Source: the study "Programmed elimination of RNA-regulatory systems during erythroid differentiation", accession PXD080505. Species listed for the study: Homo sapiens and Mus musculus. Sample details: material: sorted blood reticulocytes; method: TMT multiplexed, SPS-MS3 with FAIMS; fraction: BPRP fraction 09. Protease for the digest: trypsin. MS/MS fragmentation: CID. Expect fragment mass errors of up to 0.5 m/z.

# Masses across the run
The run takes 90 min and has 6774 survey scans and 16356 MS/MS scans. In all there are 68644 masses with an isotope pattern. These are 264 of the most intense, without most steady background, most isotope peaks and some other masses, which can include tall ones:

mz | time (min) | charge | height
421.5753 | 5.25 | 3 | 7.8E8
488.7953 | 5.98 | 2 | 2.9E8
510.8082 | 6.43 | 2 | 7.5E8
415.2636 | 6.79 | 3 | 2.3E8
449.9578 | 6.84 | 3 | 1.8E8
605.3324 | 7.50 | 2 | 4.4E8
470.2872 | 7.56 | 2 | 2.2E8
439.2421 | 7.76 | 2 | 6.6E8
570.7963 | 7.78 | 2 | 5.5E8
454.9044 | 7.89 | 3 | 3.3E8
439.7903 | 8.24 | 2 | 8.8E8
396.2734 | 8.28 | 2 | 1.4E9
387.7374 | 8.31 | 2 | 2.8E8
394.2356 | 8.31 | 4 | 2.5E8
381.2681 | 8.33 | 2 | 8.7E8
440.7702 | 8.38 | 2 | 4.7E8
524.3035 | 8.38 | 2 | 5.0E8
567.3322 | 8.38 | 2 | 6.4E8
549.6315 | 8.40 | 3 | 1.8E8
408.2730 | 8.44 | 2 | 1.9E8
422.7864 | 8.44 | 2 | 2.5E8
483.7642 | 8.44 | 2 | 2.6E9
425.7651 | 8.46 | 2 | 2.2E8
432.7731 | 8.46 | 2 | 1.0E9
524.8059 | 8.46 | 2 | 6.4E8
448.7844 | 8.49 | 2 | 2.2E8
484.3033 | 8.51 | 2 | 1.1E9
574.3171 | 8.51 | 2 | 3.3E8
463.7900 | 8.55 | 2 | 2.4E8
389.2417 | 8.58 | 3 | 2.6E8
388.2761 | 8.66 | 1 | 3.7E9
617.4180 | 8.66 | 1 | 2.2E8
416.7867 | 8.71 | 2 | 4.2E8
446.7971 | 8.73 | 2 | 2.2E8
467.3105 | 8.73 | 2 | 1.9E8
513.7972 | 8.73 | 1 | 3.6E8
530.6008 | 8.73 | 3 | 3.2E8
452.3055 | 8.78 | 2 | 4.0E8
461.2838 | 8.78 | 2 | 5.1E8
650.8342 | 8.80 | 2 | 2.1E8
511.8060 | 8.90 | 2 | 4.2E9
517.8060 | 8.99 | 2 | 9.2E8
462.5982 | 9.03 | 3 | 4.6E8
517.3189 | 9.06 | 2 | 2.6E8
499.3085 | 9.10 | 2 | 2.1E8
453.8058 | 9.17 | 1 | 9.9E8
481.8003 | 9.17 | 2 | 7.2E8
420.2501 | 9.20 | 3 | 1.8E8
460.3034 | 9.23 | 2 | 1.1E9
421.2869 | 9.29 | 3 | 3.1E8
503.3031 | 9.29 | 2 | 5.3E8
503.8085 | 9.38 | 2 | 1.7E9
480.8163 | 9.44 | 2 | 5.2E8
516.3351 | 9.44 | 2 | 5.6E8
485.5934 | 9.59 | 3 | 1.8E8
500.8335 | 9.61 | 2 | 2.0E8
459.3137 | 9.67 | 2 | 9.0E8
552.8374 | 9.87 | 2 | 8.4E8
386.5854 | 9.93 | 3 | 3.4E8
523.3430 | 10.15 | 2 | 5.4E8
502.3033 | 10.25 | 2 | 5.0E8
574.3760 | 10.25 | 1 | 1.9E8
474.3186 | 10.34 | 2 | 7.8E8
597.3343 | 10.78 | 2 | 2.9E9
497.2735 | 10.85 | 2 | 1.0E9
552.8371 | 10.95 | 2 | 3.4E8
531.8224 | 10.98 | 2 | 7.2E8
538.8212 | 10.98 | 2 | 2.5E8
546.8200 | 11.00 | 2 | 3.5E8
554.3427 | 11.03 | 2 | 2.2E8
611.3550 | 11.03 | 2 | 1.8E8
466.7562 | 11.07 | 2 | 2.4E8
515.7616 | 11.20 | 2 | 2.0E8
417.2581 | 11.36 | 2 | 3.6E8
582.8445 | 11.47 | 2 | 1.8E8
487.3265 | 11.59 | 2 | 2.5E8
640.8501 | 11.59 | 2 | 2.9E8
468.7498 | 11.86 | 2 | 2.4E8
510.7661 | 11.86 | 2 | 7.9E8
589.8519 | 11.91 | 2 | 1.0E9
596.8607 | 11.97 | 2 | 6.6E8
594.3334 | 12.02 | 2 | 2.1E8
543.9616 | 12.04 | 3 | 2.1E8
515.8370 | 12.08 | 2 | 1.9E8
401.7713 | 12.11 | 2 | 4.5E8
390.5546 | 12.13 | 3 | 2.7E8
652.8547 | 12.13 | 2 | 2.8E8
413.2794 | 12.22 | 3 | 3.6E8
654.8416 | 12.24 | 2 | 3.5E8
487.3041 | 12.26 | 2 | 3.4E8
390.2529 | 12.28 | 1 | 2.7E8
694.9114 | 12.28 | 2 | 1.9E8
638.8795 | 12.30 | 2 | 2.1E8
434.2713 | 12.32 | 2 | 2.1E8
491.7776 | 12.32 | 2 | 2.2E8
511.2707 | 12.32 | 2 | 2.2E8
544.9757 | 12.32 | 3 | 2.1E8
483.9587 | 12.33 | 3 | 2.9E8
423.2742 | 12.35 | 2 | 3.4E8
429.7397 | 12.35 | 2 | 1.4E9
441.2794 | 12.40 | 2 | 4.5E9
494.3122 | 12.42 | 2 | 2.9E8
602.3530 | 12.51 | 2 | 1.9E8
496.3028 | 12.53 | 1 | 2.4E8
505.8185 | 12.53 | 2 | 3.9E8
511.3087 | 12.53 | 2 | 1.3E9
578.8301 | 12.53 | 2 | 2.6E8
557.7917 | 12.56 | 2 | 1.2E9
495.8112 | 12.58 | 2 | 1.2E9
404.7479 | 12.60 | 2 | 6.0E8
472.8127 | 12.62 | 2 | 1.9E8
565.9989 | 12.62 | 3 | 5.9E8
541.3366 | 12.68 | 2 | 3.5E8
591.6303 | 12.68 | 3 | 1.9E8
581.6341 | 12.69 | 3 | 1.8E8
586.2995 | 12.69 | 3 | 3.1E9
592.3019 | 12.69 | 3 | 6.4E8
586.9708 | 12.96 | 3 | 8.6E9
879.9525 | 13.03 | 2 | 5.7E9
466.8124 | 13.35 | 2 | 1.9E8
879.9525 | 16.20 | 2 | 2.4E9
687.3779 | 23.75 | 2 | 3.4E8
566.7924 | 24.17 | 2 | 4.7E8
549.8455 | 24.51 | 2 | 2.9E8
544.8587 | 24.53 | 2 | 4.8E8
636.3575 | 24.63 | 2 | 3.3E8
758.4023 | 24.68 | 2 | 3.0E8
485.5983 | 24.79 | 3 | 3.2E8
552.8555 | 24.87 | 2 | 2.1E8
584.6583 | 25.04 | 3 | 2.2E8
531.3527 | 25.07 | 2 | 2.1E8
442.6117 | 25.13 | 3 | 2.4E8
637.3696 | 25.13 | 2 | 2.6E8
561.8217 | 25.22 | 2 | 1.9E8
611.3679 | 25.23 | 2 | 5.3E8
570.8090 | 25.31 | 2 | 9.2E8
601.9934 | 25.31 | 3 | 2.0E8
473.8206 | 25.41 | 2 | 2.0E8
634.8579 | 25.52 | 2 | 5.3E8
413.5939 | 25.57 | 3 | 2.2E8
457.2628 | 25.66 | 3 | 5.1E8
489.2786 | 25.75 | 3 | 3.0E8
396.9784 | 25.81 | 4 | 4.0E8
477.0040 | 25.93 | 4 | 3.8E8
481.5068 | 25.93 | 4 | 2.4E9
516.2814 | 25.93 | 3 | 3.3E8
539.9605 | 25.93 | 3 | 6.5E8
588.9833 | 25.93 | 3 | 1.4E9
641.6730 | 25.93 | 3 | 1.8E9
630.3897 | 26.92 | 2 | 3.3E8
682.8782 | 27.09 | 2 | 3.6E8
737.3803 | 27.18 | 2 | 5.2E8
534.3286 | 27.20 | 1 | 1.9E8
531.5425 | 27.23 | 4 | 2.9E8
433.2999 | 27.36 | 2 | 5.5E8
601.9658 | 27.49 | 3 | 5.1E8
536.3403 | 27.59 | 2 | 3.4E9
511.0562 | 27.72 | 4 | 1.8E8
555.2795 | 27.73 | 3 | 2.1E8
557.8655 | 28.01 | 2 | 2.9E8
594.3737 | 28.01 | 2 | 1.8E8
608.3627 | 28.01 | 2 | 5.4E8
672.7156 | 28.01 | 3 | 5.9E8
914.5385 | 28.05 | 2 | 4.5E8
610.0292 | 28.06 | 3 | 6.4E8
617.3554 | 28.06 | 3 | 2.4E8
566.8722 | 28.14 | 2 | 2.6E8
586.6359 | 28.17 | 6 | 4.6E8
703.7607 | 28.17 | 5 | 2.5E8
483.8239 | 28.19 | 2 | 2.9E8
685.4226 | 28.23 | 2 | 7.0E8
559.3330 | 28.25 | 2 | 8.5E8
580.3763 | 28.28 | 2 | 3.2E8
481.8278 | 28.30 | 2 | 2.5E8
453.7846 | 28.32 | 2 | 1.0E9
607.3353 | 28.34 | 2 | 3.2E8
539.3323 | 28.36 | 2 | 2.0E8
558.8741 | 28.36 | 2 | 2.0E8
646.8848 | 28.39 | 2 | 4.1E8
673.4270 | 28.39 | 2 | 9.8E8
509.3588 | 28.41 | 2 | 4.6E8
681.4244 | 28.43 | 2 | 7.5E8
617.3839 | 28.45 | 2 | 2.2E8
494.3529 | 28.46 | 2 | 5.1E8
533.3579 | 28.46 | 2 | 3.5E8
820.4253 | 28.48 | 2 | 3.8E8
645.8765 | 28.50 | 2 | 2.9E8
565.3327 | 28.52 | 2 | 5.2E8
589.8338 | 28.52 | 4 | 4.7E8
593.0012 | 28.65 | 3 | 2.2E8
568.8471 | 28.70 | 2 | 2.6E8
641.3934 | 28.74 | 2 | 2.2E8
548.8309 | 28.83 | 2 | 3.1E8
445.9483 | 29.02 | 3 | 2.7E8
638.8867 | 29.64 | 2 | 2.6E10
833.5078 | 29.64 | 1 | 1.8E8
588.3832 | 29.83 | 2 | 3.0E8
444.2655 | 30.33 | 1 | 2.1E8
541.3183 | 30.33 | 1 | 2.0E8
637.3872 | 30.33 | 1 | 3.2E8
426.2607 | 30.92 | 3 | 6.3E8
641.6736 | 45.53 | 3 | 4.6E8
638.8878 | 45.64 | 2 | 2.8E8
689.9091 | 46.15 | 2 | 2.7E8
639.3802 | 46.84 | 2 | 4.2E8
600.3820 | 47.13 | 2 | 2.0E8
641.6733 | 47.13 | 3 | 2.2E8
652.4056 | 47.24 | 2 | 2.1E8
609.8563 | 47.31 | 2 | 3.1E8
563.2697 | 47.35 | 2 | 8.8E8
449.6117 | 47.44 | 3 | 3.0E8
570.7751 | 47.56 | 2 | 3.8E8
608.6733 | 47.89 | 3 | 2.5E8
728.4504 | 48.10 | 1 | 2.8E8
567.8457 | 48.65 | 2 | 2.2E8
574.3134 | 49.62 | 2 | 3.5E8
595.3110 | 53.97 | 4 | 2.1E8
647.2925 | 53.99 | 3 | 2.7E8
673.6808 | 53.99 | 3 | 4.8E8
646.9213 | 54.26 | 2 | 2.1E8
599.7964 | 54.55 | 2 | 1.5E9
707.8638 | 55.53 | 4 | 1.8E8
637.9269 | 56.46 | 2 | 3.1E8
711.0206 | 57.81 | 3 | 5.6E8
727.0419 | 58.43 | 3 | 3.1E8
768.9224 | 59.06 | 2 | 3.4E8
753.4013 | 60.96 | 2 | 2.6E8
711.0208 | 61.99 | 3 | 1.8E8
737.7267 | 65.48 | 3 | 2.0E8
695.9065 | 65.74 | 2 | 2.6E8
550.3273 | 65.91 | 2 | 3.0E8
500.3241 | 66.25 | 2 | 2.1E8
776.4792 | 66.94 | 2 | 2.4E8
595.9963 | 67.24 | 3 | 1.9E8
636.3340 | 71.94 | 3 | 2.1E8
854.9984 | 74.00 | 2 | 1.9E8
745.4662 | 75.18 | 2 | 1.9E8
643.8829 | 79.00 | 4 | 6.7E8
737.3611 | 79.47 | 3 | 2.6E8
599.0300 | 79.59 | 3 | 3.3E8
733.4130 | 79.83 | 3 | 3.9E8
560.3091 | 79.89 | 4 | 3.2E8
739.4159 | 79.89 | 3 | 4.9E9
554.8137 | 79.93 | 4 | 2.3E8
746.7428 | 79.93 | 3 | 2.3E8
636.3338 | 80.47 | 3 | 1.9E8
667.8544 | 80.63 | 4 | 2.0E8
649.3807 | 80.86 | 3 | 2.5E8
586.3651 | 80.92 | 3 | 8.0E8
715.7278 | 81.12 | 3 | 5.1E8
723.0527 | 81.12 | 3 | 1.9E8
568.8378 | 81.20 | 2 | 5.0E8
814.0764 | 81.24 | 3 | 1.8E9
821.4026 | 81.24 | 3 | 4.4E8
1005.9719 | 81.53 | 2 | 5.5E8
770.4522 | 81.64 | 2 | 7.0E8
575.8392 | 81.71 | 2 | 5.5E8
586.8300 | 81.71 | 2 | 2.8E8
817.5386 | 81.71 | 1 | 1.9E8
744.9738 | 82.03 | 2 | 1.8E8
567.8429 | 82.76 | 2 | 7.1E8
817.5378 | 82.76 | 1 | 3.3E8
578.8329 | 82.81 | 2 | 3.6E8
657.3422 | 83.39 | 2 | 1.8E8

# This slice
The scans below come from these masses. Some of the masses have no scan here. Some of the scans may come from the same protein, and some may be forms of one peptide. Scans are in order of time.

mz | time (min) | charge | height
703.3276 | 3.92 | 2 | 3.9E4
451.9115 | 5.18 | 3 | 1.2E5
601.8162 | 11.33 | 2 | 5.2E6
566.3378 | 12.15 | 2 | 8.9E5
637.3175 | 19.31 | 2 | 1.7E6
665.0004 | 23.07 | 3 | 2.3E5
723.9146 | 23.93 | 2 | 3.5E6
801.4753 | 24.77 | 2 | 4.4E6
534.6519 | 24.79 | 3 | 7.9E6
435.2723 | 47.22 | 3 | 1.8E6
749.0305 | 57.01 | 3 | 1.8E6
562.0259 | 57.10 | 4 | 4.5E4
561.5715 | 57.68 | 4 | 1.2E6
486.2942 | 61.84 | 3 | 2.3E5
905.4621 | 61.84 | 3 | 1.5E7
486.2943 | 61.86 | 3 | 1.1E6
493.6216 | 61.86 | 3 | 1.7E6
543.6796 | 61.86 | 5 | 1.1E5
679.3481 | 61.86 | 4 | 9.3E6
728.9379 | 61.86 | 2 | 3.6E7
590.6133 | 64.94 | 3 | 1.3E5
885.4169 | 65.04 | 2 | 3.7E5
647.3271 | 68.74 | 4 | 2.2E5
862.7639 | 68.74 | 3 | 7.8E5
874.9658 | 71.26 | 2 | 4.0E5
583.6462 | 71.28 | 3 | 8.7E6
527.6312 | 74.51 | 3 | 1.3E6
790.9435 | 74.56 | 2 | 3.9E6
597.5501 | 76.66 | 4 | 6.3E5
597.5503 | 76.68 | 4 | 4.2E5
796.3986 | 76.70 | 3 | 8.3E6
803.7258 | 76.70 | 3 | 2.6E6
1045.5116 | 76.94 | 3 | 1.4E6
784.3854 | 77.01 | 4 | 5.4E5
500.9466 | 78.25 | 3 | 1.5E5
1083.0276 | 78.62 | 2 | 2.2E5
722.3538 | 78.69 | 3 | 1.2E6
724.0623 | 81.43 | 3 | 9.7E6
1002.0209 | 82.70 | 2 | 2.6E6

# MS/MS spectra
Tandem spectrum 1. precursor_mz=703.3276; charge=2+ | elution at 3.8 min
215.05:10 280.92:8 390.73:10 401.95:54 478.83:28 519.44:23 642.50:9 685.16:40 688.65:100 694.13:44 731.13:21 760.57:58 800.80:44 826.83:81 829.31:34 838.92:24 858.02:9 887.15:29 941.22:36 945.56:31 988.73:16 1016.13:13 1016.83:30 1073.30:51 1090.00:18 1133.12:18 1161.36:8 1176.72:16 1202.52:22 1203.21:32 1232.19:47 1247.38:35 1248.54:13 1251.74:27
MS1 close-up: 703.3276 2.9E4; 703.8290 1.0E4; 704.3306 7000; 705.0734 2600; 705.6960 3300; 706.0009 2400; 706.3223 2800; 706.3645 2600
Annotation: none
Call: none found

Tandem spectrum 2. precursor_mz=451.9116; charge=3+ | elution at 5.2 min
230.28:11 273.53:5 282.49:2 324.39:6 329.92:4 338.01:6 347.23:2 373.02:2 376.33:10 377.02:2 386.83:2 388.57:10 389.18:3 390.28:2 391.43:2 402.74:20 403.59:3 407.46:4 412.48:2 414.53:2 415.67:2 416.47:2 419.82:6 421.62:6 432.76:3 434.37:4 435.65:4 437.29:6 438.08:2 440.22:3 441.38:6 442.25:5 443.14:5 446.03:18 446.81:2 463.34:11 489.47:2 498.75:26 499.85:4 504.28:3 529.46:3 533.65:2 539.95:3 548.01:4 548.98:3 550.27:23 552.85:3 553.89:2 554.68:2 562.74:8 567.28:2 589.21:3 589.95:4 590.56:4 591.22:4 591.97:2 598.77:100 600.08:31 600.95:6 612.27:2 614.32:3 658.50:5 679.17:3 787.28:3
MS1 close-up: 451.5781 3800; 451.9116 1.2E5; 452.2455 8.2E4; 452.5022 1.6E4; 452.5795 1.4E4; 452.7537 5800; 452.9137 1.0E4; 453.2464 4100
Annotation:
m/z 376.33: y1 +K[TMT6plex]
m/z 463.34: y2 +S
m/z 550.27: y3 +S
m/z 402.74: b4^2+
Call: [TMT6plex]-C[Carbamidomethyl]REESSK[TMT6plex]
Probability correct: 98%

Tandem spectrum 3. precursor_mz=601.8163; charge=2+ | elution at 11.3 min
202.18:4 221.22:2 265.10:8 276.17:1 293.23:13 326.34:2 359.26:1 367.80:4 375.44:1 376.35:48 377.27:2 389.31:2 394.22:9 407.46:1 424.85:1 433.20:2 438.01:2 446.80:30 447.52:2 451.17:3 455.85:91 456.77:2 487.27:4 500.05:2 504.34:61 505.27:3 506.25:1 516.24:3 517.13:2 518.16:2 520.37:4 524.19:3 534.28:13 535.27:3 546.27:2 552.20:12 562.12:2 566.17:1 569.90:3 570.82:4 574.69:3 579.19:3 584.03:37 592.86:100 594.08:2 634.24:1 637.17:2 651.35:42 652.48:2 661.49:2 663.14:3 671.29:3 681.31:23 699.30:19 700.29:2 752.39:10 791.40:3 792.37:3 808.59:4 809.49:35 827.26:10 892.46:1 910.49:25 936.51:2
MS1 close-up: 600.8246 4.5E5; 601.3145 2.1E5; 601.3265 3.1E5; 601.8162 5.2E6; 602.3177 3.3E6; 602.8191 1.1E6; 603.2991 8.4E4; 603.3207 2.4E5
Annotation:
m/z 376.35: y1 +K[TMT6plex]
m/z 504.34: y2 +Q
m/z 651.35: y3 +F
m/z 752.39: y4 +T
m/z 809.49: y5 +G
m/z 910.49: y6 +T
m/z 455.85: y6^2+
m/z 520.37: y7^2+ +E
m/z 293.23: b2 +YE
m/z 394.22: b3 +T
m/z 451.17: b4 +G
m/z 552.20: b5 +T
m/z 699.30: b6 +F
m/z 827.26: b7 +Q
m/z 487.27: y2-17
m/z 791.40: y5-18
m/z 792.37: y5-17
m/z 446.80: y6-18^2+
m/z 534.28: b5-18
m/z 681.31: b6-18
m/z 265.10: a2
m/z 524.19: a5
m/z 671.29: a6
m/z 592.86: precursor-18^2+
m/z 377.27: y1 isotope
m/z 505.27: y2 isotope
m/z 535.27: b5-18 isotope
m/z 652.48: y3 isotope
m/z 700.29: b6 isotope
Call: YETGTFQK[TMT6plex]
Probability correct: 99%

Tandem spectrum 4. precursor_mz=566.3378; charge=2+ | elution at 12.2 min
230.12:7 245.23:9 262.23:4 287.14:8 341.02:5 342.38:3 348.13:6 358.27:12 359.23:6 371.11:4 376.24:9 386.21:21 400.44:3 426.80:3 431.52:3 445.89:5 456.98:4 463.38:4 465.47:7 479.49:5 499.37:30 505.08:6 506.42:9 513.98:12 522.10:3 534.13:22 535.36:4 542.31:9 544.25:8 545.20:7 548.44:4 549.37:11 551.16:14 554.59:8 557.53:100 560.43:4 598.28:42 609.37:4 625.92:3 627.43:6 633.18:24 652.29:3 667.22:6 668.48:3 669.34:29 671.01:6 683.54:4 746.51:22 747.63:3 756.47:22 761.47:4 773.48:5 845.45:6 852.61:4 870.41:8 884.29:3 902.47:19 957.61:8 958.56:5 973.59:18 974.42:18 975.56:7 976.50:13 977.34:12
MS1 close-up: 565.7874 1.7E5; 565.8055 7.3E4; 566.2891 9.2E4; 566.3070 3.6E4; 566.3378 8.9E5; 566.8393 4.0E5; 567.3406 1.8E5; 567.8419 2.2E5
Annotation:
m/z 262.23: y2 +SR
m/z 376.24: y3 +N
m/z 534.13: y5 +AS
m/z 633.18: y6 +V
m/z 746.51: y7 +L
m/z 845.45: y8 +V
m/z 287.14: b1 +[TMT6plex]-G
m/z 386.21: b2 +V
m/z 499.37: b3 +L
m/z 598.28: b4 +V
m/z 669.34: b5 +A
m/z 756.47: b6 +S
m/z 870.41: b7 +N
m/z 957.61: b8 +S
m/z 245.23: y2-17
m/z 852.61: b7-18
m/z 358.27: a2
m/z 557.53: precursor-18^2+
m/z 747.63: y7 isotope
m/z 958.56: b8 isotope
Call: [TMT6plex]-GVLVASNSR
Probability correct: 99%

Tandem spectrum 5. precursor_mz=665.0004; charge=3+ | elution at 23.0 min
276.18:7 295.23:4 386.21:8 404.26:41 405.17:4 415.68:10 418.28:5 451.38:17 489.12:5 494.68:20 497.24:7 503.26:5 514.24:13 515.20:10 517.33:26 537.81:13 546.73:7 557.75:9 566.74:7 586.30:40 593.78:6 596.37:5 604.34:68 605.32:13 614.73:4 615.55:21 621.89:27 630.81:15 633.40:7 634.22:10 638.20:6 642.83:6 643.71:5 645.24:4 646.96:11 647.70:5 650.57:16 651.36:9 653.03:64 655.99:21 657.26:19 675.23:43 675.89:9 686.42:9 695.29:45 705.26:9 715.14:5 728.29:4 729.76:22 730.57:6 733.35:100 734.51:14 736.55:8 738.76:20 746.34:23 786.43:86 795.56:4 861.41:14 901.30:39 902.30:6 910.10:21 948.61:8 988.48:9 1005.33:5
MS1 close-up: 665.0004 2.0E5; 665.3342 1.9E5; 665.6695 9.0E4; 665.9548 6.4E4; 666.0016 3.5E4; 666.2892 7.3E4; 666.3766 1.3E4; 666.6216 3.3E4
Annotation:
m/z 276.18: y2 +TR
m/z 404.26: y3 +Q
m/z 517.33: y4 +I
m/z 675.23: y6 +AS
m/z 861.41: y8 +DA
m/z 1005.33: y10 +GS
m/z 546.73: y11^2+ +S
m/z 630.81: y13^2+ +PA
m/z 733.35: b4
m/z 451.38: b6^2+ +PA
m/z 988.48: b7 +S
m/z 566.74: b9^2+ +GS
m/z 738.76: b13^2+
m/z 795.56: b14^2+ +I
m/z 910.10: b16^2+ +QT
m/z 386.21: y3-18
m/z 728.29: y7-18
m/z 537.81: y11-18^2+
m/z 621.89: y13-18^2+
m/z 514.24: b8-18^2+
m/z 557.75: b9-18^2+
m/z 786.43: b14-18^2+
m/z 586.30: b3-18 or y5-18
m/z 604.34: y5 or b3
m/z 686.42: b12-18^2+ or y14-18^2+
m/z 695.29: y14^2+ or b12^2+
m/z 746.34: y7 or y15^2+
m/z 901.30: b6 or b16-18^2+
m/z 405.17: y3 isotope
m/z 734.51: b4 isotope
Call: [TMT6plex]-C[Carbamidomethyl]LTEPASGSDAASIQTR
Probability correct: 99%

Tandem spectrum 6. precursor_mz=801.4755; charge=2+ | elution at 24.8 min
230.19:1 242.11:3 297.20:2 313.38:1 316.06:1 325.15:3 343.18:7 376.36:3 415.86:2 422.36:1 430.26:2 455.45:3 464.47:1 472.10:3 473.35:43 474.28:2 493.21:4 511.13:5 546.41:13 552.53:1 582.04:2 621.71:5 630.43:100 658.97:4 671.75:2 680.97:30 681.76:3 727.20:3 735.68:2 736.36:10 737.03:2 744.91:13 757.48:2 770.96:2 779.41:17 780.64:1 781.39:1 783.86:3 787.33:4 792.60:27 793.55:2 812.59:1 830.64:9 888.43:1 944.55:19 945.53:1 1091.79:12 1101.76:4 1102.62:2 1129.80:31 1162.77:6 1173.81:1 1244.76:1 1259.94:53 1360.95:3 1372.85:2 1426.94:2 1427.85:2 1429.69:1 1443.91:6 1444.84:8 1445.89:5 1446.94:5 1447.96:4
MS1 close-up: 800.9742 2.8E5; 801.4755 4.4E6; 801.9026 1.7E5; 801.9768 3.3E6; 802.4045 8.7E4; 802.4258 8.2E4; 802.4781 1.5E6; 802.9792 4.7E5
Annotation:
m/z 376.36: y1 +K[TMT6plex]
m/z 473.35: y2 +P
m/z 830.64: y3 +K[TMT6plex]
m/z 944.55: y4 +N
m/z 1091.79: y5 +F
m/z 546.41: y5^2+
m/z 1162.77: y6 +A
m/z 1259.94: y7 +P
m/z 630.43: y7^2+
m/z 1360.95: y8 +T
m/z 680.97: y8^2+
m/z 744.91: y9^2+ +Q
m/z 242.11: b2 +[Acetyl]-AQ
m/z 343.18: b3 +T
m/z 511.13: b5 +PA
m/z 1129.80: b8 +FNK[TMT6plex]
m/z 455.45: y2-18
m/z 325.15: b3-18
m/z 493.21: b5-18
m/z 1101.76: a8
m/z 736.36: y9-18^2+ or y9-17^2+
m/z 792.60: precursor-18^2+
m/z 474.28: y2 isotope
m/z 945.53: y4 isotope
Call: [Acetyl]-AQTPAFNK[TMT6plex]PK[TMT6plex]
Probability correct: 99%

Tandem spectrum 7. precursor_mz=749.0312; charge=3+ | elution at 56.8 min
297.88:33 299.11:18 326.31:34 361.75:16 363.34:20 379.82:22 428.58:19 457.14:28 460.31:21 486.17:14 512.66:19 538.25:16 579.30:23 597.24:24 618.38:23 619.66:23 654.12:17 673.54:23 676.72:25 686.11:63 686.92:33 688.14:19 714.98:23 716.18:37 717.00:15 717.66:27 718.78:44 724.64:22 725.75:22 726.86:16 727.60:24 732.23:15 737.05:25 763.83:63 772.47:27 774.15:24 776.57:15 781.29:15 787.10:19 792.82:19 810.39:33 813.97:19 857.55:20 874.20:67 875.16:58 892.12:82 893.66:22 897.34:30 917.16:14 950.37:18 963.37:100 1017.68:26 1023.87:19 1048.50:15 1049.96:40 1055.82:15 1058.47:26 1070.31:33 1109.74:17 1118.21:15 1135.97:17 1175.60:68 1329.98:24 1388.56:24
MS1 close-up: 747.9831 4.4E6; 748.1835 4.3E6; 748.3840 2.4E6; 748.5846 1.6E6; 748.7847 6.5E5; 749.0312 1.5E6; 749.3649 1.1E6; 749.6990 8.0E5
Annotation:
m/z 460.31: y4
m/z 597.24: y5 +H
m/z 857.55: y7 +LF
m/z 1175.60: y10 +GTC[Carbamidomethyl]
m/z 686.11: y12^2+ +PV
m/z 874.20: b6
m/z 1070.31: b8 +PV
m/z 1388.56: b11 +GTC[Carbamidomethyl]
m/z 893.66: b14^2+ +LFH
m/z 950.37: b15^2+ +N
m/z 579.30: y5-18 or y10-18^2+
Call: [TMT6plex]-DGAWTNPVGTC[Carbamidomethyl]LFHNNGR
Probability correct: 90%

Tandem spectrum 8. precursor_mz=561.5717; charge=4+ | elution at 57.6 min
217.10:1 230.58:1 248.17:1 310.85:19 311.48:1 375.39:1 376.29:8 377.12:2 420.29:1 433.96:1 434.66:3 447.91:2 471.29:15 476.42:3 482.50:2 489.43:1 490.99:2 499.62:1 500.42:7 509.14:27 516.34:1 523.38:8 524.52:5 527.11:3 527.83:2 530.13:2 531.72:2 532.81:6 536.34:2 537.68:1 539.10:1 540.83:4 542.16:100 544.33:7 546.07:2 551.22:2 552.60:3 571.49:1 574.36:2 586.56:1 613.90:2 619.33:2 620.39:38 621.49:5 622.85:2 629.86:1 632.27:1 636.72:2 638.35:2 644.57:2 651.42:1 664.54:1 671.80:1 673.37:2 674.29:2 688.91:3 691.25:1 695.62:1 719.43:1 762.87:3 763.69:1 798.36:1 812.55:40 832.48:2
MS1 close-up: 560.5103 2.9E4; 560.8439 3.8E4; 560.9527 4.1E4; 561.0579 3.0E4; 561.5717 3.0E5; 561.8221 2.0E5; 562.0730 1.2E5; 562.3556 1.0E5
Annotation:
m/z 376.29: y1 +K[TMT6plex]
m/z 471.29: y10^3+
m/z 812.55: y12^2+ +VL
m/z 542.16: y12^3+
m/z 620.39: b3 +[TMT6plex]-VYQ
m/z 310.85: b3^2+
m/z 574.36: b8^2+
m/z 509.14: b7^2+ or y11^3+
m/z 377.12: y1 isotope
m/z 621.49: b3 isotope
Call: [TMT6plex]-VYQVLAIMDFNSTRK[TMT6plex]
Probability correct: 70%
Not ruled out: another sequence or form - 30%

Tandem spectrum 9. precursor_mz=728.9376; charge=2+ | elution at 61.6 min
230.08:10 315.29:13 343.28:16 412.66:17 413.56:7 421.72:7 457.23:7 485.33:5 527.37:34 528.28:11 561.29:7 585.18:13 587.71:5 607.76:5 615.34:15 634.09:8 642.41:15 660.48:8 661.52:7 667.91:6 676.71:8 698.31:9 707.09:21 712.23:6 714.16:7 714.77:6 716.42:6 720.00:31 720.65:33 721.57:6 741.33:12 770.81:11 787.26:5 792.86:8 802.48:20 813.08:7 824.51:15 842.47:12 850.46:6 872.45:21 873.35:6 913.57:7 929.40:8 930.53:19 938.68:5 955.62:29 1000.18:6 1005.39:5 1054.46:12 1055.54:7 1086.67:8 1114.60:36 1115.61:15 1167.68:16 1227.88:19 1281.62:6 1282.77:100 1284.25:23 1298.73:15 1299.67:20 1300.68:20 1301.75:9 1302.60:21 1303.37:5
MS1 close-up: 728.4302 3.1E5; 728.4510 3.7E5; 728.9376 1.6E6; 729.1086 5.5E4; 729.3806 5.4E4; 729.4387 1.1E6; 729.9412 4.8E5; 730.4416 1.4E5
Annotation:
m/z 615.34: y5
m/z 716.42: y6 +T
m/z 872.45: y8 +GV
m/z 1114.60: y10 +NQ
m/z 343.28: b1 +[TMT6plex]-L
m/z 457.23: b2 +N
m/z 642.41: b4 +QG
m/z 741.33: b5 +V
m/z 842.47: b6 +T
m/z 955.62: b7 +L
m/z 1167.68: b9 +VL
m/z 1282.77: b10 +D
m/z 485.33: y4-17
m/z 698.31: y6-18
m/z 824.51: b6-18
m/z 938.68: b7-17
m/z 315.29: a1
m/z 720.00: precursor-18^2+
m/z 873.35: y8 isotope
m/z 1115.61: y10 isotope
Call: [TMT6plex]-LNQGVTLVLDR
Probability correct: 99%

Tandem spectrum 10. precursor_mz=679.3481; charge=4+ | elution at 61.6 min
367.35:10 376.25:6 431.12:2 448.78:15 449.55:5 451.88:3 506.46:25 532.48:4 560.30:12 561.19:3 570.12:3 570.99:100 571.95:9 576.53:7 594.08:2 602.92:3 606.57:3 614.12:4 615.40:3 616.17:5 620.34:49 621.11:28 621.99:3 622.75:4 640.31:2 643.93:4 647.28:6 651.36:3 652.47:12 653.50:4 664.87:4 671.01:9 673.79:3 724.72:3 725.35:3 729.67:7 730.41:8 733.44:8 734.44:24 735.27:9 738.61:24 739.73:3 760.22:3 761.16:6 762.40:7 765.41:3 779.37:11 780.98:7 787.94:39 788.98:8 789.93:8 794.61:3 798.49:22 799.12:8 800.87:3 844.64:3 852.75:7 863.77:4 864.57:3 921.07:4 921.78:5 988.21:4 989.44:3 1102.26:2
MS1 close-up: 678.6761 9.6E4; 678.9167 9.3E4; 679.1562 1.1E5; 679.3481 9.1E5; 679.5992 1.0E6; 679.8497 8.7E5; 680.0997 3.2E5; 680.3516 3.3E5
Annotation:
m/z 376.25: y1 +K[TMT6plex]
m/z 733.44: y2 +K[TMT6plex]
m/z 367.35: y2^2+
m/z 448.78: y3^2+ +Y
m/z 506.46: y4^2+ +D
m/z 570.99: y5^2+ +E
m/z 620.34: y6^2+ +V
m/z 734.44: y8^2+ +DL
m/z 798.49: y9^2+ +Q
m/z 921.07: y11^2+ +NM
m/z 652.47: y12^3+ +N
m/z 431.12: b4
m/z 647.28: b6 +SE
m/z 760.22: b7 +L
m/z 560.30: b10^2+ +NNM
m/z 738.61: b13^2+ +QDL
m/z 787.94: b14^2+ +V
m/z 789.93: y9-17^2+ or y9-18^2+
Call: TSQNSELNNMQDLVEDYK[TMT6plex]K[TMT6plex]
Probability correct: 99%

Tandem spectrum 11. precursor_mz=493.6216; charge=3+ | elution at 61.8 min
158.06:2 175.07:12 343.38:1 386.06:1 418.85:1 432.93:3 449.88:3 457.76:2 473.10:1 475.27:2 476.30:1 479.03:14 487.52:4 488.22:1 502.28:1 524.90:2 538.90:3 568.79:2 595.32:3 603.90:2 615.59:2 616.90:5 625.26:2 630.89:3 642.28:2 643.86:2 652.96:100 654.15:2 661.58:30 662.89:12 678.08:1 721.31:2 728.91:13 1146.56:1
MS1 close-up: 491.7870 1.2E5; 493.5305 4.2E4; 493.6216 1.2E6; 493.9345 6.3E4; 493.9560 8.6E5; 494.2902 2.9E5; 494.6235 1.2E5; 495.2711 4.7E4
Annotation:
m/z 175.07: y1 +R
m/z 652.96: b10^2+
m/z 721.31: y6-17
m/z 643.86: b10-18^2+
Call: [TMT6plex]-LNQGVTLVLDR and a sodium ion in place of a proton (+21.982 Da), position not fixed by the fragments
Probability correct: 40%
Not ruled out: another sequence or form - 60%

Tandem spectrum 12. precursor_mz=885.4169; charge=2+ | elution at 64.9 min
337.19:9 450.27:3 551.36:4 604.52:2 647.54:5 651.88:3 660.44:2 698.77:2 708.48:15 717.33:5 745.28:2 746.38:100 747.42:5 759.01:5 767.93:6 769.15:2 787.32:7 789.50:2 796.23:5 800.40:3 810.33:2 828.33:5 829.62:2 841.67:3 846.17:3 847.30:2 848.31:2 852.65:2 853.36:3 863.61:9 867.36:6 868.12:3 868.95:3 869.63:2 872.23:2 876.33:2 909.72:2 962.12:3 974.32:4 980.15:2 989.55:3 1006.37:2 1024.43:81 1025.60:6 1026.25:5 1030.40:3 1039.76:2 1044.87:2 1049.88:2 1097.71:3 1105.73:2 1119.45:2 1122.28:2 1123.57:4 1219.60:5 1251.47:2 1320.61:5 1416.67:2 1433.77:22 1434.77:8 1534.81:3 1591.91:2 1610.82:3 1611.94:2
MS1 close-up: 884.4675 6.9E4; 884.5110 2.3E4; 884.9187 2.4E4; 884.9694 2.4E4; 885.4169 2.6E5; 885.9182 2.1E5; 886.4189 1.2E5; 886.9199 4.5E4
Annotation:
m/z 337.19: y3 +TGC[Carbamidomethyl]
m/z 450.27: y4 +I
m/z 551.36: y5 +T
m/z 796.23: y7 +NM
m/z 1024.43: y9 +PM
m/z 1123.57: y10 +V
m/z 1251.47: y11 +Q
m/z 647.54: b4
m/z 746.38: b5 +V
m/z 974.32: b7 +PM
m/z 1219.60: b9 +NM
m/z 1320.61: b10 +T
m/z 1433.77: b11 +I
m/z 1534.81: b12 +T
m/z 747.42: b5 isotope
m/z 1025.60: y9 isotope
m/z 1434.77: b11 isotope
Call: [TMT6plex]-MSAQVPMNMTITGC[Carbamidomethyl]
Probability correct: 99%

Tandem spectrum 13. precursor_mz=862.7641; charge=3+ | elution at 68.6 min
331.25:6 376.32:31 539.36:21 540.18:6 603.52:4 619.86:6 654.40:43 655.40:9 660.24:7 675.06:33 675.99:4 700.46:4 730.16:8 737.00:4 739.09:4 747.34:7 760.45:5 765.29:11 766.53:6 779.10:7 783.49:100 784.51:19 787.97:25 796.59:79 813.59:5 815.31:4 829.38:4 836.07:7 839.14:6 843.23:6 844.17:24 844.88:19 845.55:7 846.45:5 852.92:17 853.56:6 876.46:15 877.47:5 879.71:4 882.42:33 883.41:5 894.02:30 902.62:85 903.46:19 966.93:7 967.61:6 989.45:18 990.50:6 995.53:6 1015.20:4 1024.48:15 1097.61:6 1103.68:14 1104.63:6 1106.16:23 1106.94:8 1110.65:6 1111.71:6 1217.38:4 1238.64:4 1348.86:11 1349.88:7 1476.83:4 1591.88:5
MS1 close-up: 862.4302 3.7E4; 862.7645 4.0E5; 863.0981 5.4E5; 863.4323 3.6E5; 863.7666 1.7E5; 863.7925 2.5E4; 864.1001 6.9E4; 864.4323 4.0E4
Annotation:
m/z 376.32: y1 +K[TMT6plex]
m/z 539.36: y2 +Y
m/z 654.40: y3 +D
m/z 783.49: y4 +E
m/z 882.42: y5 +V
m/z 995.53: y6 +L
m/z 1110.65: y7 +D
m/z 1238.64: y8 +Q
m/z 619.86: y8^2+
m/z 331.25: b1 +[TMT6plex]-T
m/z 660.24: b4 +SQN
m/z 747.34: b5 +S
m/z 876.46: b6 +E
m/z 989.45: b7 +L
m/z 1103.68: b8 +N
m/z 1348.86: b10 +NM
m/z 675.06: b10^2+
m/z 1476.83: b11 +Q
m/z 739.09: b11^2+
m/z 1591.88: b12 +D
m/z 796.59: b12^2+
m/z 852.92: b13^2+ +L
m/z 902.62: b14^2+ +V
m/z 966.93: b15^2+ +E
m/z 1024.48: b16^2+ +D
m/z 1106.16: b17^2+ +Y
m/z 730.16: b11-18^2+
m/z 844.17: b13-18^2+
m/z 540.18: y2 isotope
m/z 655.40: y3 isotope
m/z 784.51: y4 isotope
m/z 877.47: b6 isotope
m/z 883.41: y5 isotope
m/z 990.50: b7 isotope
m/z 1104.63: b8 isotope
m/z 1349.88: b10 isotope
Call: [TMT6plex]-TSQNSELNNMQDLVEDYK[TMT6plex]
Probability correct: 99%

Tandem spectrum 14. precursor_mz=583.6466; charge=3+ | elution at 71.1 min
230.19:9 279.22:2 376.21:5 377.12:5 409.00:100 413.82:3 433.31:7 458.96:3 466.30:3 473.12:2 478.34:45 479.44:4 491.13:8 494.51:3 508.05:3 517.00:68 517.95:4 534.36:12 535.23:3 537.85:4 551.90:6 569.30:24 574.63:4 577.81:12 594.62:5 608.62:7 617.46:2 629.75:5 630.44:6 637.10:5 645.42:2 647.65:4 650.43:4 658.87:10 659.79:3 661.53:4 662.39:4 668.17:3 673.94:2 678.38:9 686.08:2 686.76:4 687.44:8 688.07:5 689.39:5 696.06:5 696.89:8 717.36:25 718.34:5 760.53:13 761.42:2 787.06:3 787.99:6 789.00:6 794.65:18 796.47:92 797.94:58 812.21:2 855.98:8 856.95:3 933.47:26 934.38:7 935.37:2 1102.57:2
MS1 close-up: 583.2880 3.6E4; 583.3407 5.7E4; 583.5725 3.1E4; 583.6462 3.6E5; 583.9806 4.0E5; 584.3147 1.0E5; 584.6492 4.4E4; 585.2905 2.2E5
Annotation:
m/z 376.21: y1 +K[TMT6plex]
m/z 433.31: y2 +G
m/z 534.36: y3 +T
m/z 794.65: y5 +FL
m/z 466.30: y6^2+ +D[Cation:Na]
m/z 517.00: y7^2+ +T
m/z 717.36: b4
m/z 478.34: b6^2+ +TD[Cation:Na]
m/z 1102.57: b7 +F
m/z 551.90: b7^2+
m/z 658.87: b9^2+ +LT
m/z 689.39: a4
m/z 577.81: precursor-18^3+
m/z 535.23: y3 isotope
m/z 718.34: b4 isotope
Call: [TMT6plex]-FNPETDFLTGK[TMT6plex] with a sodium ion in place of a proton (+21.982 Da); the site is not settled
Probability correct: 90%

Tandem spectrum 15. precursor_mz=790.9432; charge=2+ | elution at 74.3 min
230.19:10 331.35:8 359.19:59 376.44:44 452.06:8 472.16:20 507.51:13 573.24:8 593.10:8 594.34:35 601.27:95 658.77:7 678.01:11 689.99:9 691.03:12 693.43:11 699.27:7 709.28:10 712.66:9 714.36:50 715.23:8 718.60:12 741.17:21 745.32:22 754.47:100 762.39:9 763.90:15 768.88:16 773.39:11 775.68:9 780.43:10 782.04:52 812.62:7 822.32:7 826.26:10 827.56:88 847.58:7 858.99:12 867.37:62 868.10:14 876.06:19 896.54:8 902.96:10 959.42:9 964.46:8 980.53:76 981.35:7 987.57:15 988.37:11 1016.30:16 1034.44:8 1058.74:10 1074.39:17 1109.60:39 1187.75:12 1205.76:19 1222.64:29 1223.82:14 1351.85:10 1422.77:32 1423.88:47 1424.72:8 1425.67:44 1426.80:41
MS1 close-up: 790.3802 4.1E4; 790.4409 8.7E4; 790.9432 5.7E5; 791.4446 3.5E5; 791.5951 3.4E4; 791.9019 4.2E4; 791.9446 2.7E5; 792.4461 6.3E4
Annotation:
m/z 376.44: y1 +K[TMT6plex]
m/z 507.51: y2 +M
m/z 594.34: y3 +S
m/z 754.47: y4 +C[Carbamidomethyl]
m/z 867.37: y5 +L
m/z 980.53: y6 +L
m/z 1109.60: y7 +E
m/z 1222.64: y8 +L
m/z 359.19: b1 +[TMT6plex]-E
m/z 472.16: b2 +L
m/z 601.27: b3 +E
m/z 714.36: b4 +L
m/z 827.56: b5 +L
m/z 987.57: b6 +C[Carbamidomethyl]
m/z 1074.39: b7 +S
m/z 331.35: a1
m/z 573.24: a3
m/z 1205.76: b8 or y8-17
m/z 782.04: precursor-18^2+
m/z 715.23: b4 isotope
m/z 981.35: y6 isotope
m/z 988.37: b6 isotope
m/z 1223.82: y8 isotope
Call: [TMT6plex]-ELELLC[Carbamidomethyl]SMK[TMT6plex]
Probability correct: 99%

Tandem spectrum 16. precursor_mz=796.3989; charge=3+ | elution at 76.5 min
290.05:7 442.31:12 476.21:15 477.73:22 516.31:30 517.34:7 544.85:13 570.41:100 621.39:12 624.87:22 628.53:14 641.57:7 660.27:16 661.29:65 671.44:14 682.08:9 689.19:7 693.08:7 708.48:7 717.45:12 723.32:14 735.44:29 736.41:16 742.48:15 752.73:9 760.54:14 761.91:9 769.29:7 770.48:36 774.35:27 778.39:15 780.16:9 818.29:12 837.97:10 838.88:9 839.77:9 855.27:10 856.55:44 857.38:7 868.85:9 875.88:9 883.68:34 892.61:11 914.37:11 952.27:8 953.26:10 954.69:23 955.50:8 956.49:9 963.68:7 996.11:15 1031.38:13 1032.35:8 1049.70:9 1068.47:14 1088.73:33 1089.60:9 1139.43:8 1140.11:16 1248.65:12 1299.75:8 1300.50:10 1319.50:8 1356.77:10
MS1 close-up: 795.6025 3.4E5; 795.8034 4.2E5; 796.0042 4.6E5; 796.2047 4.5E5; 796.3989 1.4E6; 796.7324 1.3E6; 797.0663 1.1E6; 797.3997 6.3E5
Annotation:
m/z 290.05: y2 +DR
m/z 476.21: y3 +W
m/z 661.29: y5 +GQ
m/z 774.35: y6 +I
m/z 1031.38: y8 +PC[Carbamidomethyl]
m/z 516.31: y8^2+
m/z 1088.73: y9 +G
m/z 544.85: y9^2+
m/z 1248.65: y10 +C[Carbamidomethyl]
m/z 624.87: y10^2+
m/z 1319.50: y11 +A
m/z 660.27: y11^2+
m/z 717.45: y12^2+ +N
m/z 671.44: b5
m/z 770.48: b6 +V
m/z 954.69: b8 +LA
m/z 1068.47: b9 +N
m/z 570.41: b10^2+ +A
m/z 1299.75: b11 +C[Carbamidomethyl]
m/z 1356.77: b12 +G
m/z 892.61: b16^2+
m/z 956.49: b17^2+ +Q
m/z 1049.70: b18^2+ +W
m/z 708.48: y12-18^2+
m/z 963.68: y18-18^2+
m/z 641.57: b11-18^2+
m/z 742.48: a6
m/z 883.68: b7 or b16-18^2+
m/z 955.50: b8 isotope
m/z 1032.35: y8 isotope
m/z 1089.60: y9 isotope
Call: [TMT6plex]-DVGGIVLANAC[Carbamidomethyl]GPC[Carbamidomethyl]IGQWDR
Probability correct: 99%

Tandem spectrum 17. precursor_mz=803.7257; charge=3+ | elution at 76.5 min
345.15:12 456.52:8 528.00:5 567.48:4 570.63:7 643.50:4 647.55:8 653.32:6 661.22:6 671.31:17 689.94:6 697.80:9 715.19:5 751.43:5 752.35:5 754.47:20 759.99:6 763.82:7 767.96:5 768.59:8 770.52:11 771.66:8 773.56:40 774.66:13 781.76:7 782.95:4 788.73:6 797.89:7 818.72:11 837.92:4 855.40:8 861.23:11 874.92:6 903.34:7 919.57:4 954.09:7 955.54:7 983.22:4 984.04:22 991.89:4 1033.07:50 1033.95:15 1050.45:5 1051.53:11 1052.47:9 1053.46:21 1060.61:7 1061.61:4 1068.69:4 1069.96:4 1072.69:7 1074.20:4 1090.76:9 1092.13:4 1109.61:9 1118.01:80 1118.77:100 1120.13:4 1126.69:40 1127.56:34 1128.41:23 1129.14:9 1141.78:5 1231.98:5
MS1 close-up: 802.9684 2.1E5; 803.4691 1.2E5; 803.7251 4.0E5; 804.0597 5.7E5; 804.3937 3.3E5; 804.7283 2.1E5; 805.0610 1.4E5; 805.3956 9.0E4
Annotation: none
Call: not identified

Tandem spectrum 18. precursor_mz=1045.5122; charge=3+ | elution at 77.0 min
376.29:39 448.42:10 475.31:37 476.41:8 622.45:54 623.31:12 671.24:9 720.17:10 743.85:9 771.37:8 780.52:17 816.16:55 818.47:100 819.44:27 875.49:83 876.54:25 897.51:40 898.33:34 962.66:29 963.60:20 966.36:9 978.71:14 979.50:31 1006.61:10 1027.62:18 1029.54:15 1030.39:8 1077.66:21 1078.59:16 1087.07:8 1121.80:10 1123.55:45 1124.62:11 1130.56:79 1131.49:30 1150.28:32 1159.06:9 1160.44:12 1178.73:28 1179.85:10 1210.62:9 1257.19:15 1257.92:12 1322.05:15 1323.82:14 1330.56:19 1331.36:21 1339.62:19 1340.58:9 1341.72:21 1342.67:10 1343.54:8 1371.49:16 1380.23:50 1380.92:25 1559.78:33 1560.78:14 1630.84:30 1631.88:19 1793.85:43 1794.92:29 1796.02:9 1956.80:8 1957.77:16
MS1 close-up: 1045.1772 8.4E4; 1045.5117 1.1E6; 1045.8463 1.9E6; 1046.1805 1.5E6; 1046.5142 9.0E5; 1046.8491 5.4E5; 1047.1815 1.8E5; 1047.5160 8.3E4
Annotation:
m/z 376.29: y1 +K[TMT6plex]
m/z 475.31: y2 +V
m/z 622.45: y3 +F
m/z 818.47: y5 +PV
m/z 875.49: y6 +G
m/z 962.66: y7 +S
m/z 1077.66: y8 +D
m/z 1178.73: y9 +T
m/z 1341.72: y10 +Y
m/z 1006.61: y16^2+
m/z 448.42: b2 +[TMT6plex]-AF
m/z 1123.55: b10
m/z 1210.62: b11 +S
m/z 1339.62: b12 +E
m/z 1559.78: b14 +GY
m/z 780.52: b14^2+
m/z 1630.84: b15 +A
m/z 816.16: b15^2+
m/z 1793.85: b16 +Y
m/z 897.51: b16^2+
m/z 1956.80: b17 +Y
m/z 1029.54: b18^2+ +T
m/z 1087.07: b19^2+ +D
m/z 1130.56: b20^2+ +S
m/z 1159.06: b21^2+ +G
m/z 1257.19: b23^2+ +PV
m/z 1330.56: b24^2+ +F
m/z 1380.23: b25^2+ +V
m/z 1323.82: y10-18
m/z 771.37: b14-18^2+
m/z 1121.80: b20-18^2+
m/z 1150.28: b21-18^2+
m/z 476.41: y2 isotope
m/z 623.31: y3 isotope
m/z 819.44: y5 isotope
m/z 876.54: y6 isotope
m/z 963.60: y7 isotope
m/z 1078.59: y8 isotope
m/z 1124.62: b10 isotope
m/z 1179.85: y9 isotope
m/z 1340.58: b12 isotope
m/z 1342.67: y10 isotope
m/z 1560.78: b14 isotope
m/z 1631.88: b15 isotope
m/z 1794.92: b16 isotope
Call: [TMT6plex]-AFGSSGGGC[Carbamidomethyl]ISEGYAYYTDSGPVFVK[TMT6plex]
Probability correct: 99%

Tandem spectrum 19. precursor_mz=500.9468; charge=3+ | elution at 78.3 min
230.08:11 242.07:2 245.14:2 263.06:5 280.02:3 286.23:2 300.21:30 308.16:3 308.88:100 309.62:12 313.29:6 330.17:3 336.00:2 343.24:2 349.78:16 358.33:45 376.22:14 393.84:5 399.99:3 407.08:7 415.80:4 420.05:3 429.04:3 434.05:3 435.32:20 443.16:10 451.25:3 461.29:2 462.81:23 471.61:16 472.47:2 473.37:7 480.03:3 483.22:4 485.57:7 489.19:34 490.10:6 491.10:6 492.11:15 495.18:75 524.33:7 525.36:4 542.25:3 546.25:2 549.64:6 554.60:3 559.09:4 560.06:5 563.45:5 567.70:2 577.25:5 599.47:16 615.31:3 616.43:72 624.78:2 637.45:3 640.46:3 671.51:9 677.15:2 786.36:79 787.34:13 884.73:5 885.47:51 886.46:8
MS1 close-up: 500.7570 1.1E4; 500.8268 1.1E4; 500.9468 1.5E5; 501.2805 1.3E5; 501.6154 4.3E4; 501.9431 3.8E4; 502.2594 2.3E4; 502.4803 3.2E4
Annotation:
m/z 376.22: y1 +K[TMT6plex]
m/z 616.43: y4 +GS[Dehydrated]N
m/z 308.88: y4^2+
m/z 358.33: y5^2+ +V
m/z 415.80: y6^2+ +D
m/z 489.19: y7^2+ +F
m/z 524.33: b2 +[TMT6plex]-FF
m/z 671.51: b3 +F
m/z 786.36: b4 +D
m/z 885.47: b5 +V
m/z 443.16: b5^2+
m/z 471.61: b6^2+ +G
m/z 462.81: b6-18^2+
m/z 495.18: precursor-18^3+
m/z 787.34: b4 isotope
m/z 886.46: b5 isotope
Call: [TMT6plex]-FFFDVGS[Dehydrated]NK[TMT6plex]
Probability correct: 85%
Not ruled out: another sequence or form - 15%

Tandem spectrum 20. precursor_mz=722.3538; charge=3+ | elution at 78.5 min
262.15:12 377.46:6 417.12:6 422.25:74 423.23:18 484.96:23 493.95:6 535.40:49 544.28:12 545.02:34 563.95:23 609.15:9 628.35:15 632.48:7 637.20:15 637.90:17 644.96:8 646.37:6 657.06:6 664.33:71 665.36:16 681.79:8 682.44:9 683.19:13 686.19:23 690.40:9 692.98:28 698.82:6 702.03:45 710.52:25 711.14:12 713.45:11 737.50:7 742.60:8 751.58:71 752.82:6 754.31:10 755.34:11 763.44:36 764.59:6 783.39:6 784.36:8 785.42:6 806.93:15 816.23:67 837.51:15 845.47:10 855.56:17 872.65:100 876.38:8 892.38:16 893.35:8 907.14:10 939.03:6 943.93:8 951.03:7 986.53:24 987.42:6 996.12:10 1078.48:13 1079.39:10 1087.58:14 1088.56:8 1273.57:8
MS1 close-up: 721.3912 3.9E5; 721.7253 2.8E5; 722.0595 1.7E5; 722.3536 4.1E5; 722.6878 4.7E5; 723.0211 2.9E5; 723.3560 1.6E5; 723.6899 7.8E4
Annotation:
m/z 262.15: y2 +SR
m/z 422.25: y3 +C[Carbamidomethyl]
m/z 535.40: y4 +L
m/z 664.33: y5 +E
m/z 763.44: y6 +V
m/z 892.38: y7 +E
m/z 1078.48: y9 +GE
m/z 855.56: b5
m/z 986.53: b6 +M
m/z 1087.58: b7 +T
m/z 1273.57: b9 +GE
m/z 702.03: b10^2+ +E
m/z 751.58: b11^2+ +V
m/z 816.23: b12^2+ +E
m/z 872.65: b13^2+ +L
m/z 996.12: b15^2+ +C[Carbamidomethyl]S
m/z 646.37: y5-18
m/z 837.51: b5-18
m/z 563.95: b8-18^2+
m/z 628.35: b9-18^2+
m/z 692.98: b10-18^2+
m/z 742.60: b11-18^2+
m/z 806.93: b12-18^2+
m/z 423.23: y3 isotope
m/z 665.36: y5 isotope
m/z 764.59: y6 isotope
m/z 893.35: y7 isotope
m/z 987.42: b6 isotope
m/z 1079.39: y9 isotope
m/z 1088.56: b7 isotope
Call: [TMT6plex]-FTYLTMTGEEVELC[Carbamidomethyl]SR
Probability correct: 99%

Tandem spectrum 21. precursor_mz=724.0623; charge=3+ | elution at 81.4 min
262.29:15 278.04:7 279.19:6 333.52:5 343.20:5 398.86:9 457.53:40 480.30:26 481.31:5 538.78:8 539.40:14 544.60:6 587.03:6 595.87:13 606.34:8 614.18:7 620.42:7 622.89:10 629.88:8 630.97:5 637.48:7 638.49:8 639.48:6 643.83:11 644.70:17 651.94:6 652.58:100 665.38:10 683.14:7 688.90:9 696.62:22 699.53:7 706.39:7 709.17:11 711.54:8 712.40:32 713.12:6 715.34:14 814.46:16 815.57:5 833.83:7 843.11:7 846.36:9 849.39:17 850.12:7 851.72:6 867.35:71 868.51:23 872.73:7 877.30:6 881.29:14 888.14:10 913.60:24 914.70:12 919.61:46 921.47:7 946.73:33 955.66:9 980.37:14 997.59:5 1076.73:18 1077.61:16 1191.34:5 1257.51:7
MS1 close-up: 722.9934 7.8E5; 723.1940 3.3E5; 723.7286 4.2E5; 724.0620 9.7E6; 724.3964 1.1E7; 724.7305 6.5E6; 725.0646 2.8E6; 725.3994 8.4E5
Annotation:
m/z 262.29: y2 +SR
m/z 480.30: y4 +FA
m/z 665.38: y6 +GQ
m/z 867.35: y8 +SD
m/z 980.37: y9 +I
m/z 1257.51: y11 +YN
m/z 343.20: b1 +[TMT6plex]-I
m/z 814.46: b6
m/z 913.60: b7 +V
m/z 457.53: b7^2+
m/z 1076.73: b8 +Y
m/z 595.87: b9^2+ +N
m/z 652.58: b10^2+ +I
m/z 846.36: b14^2+
m/z 919.61: b15^2+ +F
m/z 620.42: y11-18^2+
m/z 587.03: b9-18^2+
m/z 481.31: y4 isotope
m/z 815.57: b6 isotope
m/z 868.51: y8 isotope
Call: [TMT6plex]-ILASSLVYNISDGQFASR
Probability correct: 99%

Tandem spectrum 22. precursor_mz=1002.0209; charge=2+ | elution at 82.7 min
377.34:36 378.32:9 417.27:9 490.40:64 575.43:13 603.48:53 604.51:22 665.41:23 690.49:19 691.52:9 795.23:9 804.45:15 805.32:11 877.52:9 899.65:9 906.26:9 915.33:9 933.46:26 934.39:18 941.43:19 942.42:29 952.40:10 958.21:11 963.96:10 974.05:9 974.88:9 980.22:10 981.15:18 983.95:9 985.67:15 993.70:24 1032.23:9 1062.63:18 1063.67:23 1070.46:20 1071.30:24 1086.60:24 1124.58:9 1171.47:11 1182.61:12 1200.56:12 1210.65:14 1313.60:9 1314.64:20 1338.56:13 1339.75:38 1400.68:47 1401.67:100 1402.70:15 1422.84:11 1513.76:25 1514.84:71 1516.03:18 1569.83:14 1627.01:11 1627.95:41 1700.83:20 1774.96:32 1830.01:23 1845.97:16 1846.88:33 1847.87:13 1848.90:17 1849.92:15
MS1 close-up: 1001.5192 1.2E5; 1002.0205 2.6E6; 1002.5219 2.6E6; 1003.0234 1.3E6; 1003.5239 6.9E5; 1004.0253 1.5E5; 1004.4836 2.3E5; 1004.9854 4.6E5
Annotation:
m/z 417.27: y3 +LER
m/z 665.41: y5 +TF
m/z 941.43: y7 +FE
m/z 1070.46: y8 +E
m/z 1313.60: y10 +NE
m/z 1400.68: y11 +S
m/z 1513.76: y12 +I
m/z 377.34: b1 +[TMT6plex]-F
m/z 490.40: b2 +L
m/z 603.48: b3 +I
m/z 690.49: b4 +S
m/z 804.45: b5 +N
m/z 933.46: b6 +E
m/z 1062.63: b7 +E
m/z 1182.61: y9-17
m/z 1569.83: b11-17
m/z 575.43: a3
m/z 378.32: b1 isotope
m/z 604.51: b3 isotope
m/z 691.52: b4 isotope
m/z 934.39: b6 isotope
Call: [TMT6plex]-FLISNEEFETFLER
Probability correct: 99%

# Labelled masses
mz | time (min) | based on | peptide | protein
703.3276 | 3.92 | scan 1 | unknown | -
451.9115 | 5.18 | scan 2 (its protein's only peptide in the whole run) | [TMT6plex]-C[Carbamidomethyl]REESSK[TMT6plex] | Cep170 (rests on one peptide)
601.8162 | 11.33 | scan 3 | YETGTFQK[TMT6plex] | Dtymk
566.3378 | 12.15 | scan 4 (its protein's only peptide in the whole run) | [TMT6plex]-GVLVASNSR | Irf9 (rests on one peptide)
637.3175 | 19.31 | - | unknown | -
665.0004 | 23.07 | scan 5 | [TMT6plex]-C[Carbamidomethyl]LTEPASGSDAASIQTR | Acad9
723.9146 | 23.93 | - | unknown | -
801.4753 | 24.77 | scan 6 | [Acetyl]-AQTPAFNK[TMT6plex]PK[TMT6plex] | Ada
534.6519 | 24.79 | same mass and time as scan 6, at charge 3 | [Acetyl]-AQTPAFNK[TMT6plex]PK[TMT6plex] | Ada
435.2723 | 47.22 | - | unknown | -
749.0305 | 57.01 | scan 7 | [TMT6plex]-DGAWTNPVGTC[Carbamidomethyl]LFHNNGR | Hectd4
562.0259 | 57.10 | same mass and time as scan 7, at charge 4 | [TMT6plex]-DGAWTNPVGTC[Carbamidomethyl]LFHNNGR | Hectd4
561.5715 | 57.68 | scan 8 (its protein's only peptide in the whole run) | [TMT6plex]-VYQVLAIMDFNSTRK[TMT6plex] (uncertain) | ATP8B3, if the peptide is right (rests on one peptide)
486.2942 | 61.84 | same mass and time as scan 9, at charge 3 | [TMT6plex]-LNQGVTLVLDR | Dtymk
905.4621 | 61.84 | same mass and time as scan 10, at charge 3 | TSQNSELNNMQDLVEDYK[TMT6plex]K[TMT6plex] | KRT2 of Homo sapiens (or a close relative), a contaminant
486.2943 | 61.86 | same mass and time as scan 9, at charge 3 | [TMT6plex]-LNQGVTLVLDR | Dtymk
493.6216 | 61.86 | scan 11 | [TMT6plex]-LNQGVTLVLDR and a sodium ion in place of a proton (+21.982 Da), position not fixed by the fragments (only a guess) | Dtymk, if the peptide is right
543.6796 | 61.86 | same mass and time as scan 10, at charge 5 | TSQNSELNNMQDLVEDYK[TMT6plex]K[TMT6plex] | KRT2 of Homo sapiens (or a close relative), a contaminant
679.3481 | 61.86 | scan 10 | TSQNSELNNMQDLVEDYK[TMT6plex]K[TMT6plex] | KRT2 of Homo sapiens (or a close relative), a contaminant
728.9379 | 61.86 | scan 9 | [TMT6plex]-LNQGVTLVLDR | Dtymk
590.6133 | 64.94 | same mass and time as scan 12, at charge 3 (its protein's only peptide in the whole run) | [TMT6plex]-MSAQVPMNMTITGC[Carbamidomethyl] | Sfxn1 (or a close relative) (rests on one peptide)
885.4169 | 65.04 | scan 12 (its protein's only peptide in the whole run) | [TMT6plex]-MSAQVPMNMTITGC[Carbamidomethyl] | Sfxn1 (or a close relative) (rests on one peptide)
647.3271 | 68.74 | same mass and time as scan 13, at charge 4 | [TMT6plex]-TSQNSELNNMQDLVEDYK[TMT6plex] | KRT2 of Homo sapiens (or a close relative), a contaminant
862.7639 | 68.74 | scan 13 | [TMT6plex]-TSQNSELNNMQDLVEDYK[TMT6plex] | KRT2 of Homo sapiens (or a close relative), a contaminant
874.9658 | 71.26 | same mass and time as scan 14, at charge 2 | [TMT6plex]-FNPETDFLTGK[TMT6plex] with a sodium ion in place of a proton (+21.982 Da) (unlocalised) | Aco2
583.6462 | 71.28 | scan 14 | [TMT6plex]-FNPETDFLTGK[TMT6plex] and a sodium ion in place of a proton (+21.982 Da), position not fixed by the fragments | Aco2
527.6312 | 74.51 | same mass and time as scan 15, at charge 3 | [TMT6plex]-ELELLC[Carbamidomethyl]SMK[TMT6plex] | Hectd4
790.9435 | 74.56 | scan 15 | [TMT6plex]-ELELLC[Carbamidomethyl]SMK[TMT6plex] | Hectd4
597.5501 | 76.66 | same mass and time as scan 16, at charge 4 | [TMT6plex]-DVGGIVLANAC[Carbamidomethyl]GPC[Carbamidomethyl]IGQWDR | Aco2
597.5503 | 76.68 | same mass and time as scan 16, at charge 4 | [TMT6plex]-DVGGIVLANAC[Carbamidomethyl]GPC[Carbamidomethyl]IGQWDR | Aco2
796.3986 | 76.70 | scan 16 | [TMT6plex]-DVGGIVLANAC[Carbamidomethyl]GPC[Carbamidomethyl]IGQWDR | Aco2
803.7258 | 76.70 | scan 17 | unknown | -
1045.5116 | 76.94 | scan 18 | [TMT6plex]-AFGSSGGGC[Carbamidomethyl]ISEGYAYYTDSGPVFVK[TMT6plex] | Fn3k
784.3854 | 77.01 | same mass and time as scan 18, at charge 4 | [TMT6plex]-AFGSSGGGC[Carbamidomethyl]ISEGYAYYTDSGPVFVK[TMT6plex] | Fn3k
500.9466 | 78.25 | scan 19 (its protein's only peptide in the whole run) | [TMT6plex]-FFFDVGS[Dehydrated]NK[TMT6plex] | Pura (rests on one peptide)
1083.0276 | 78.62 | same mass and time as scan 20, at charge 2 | [TMT6plex]-FTYLTMTGEEVELC[Carbamidomethyl]SR | Hectd4
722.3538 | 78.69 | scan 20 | [TMT6plex]-FTYLTMTGEEVELC[Carbamidomethyl]SR | Hectd4
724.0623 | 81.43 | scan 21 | [TMT6plex]-ILASSLVYNISDGQFASR | Hectd4
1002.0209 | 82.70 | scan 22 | [TMT6plex]-FLISNEEFETFLER | Rsad2

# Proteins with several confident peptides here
- Scans 3 and 9: 2 peptides of Thymidylate kinase (Dtymk, P97930). These scans cover residues 87-97 and 151-158 of its 212 residues. Scan 11 may belong here too.
- Scans 7, 15, 20 and 21: 4 peptides of HECT domain E3 ubiquitin protein ligase 4 (Hectd4, E9Q2E4). These scans cover residues 566-583, 1422-1430, 2449-2466 and 4212-4227 of its 4418 residues.
- Scans 10 and 13: 2 peptides of Keratin, type II cytoskeletal 2 epidermal (KRT2, P35908, Homo sapiens), a common contaminant. These scans cover residues 248-266 of its 639 residues.
- Scans 14 and 16: 2 peptides of Aconitate hydratase, mitochondrial (Aco2, Q99KI0). These scans cover residues 438-457 and 507-517 of its 780 residues.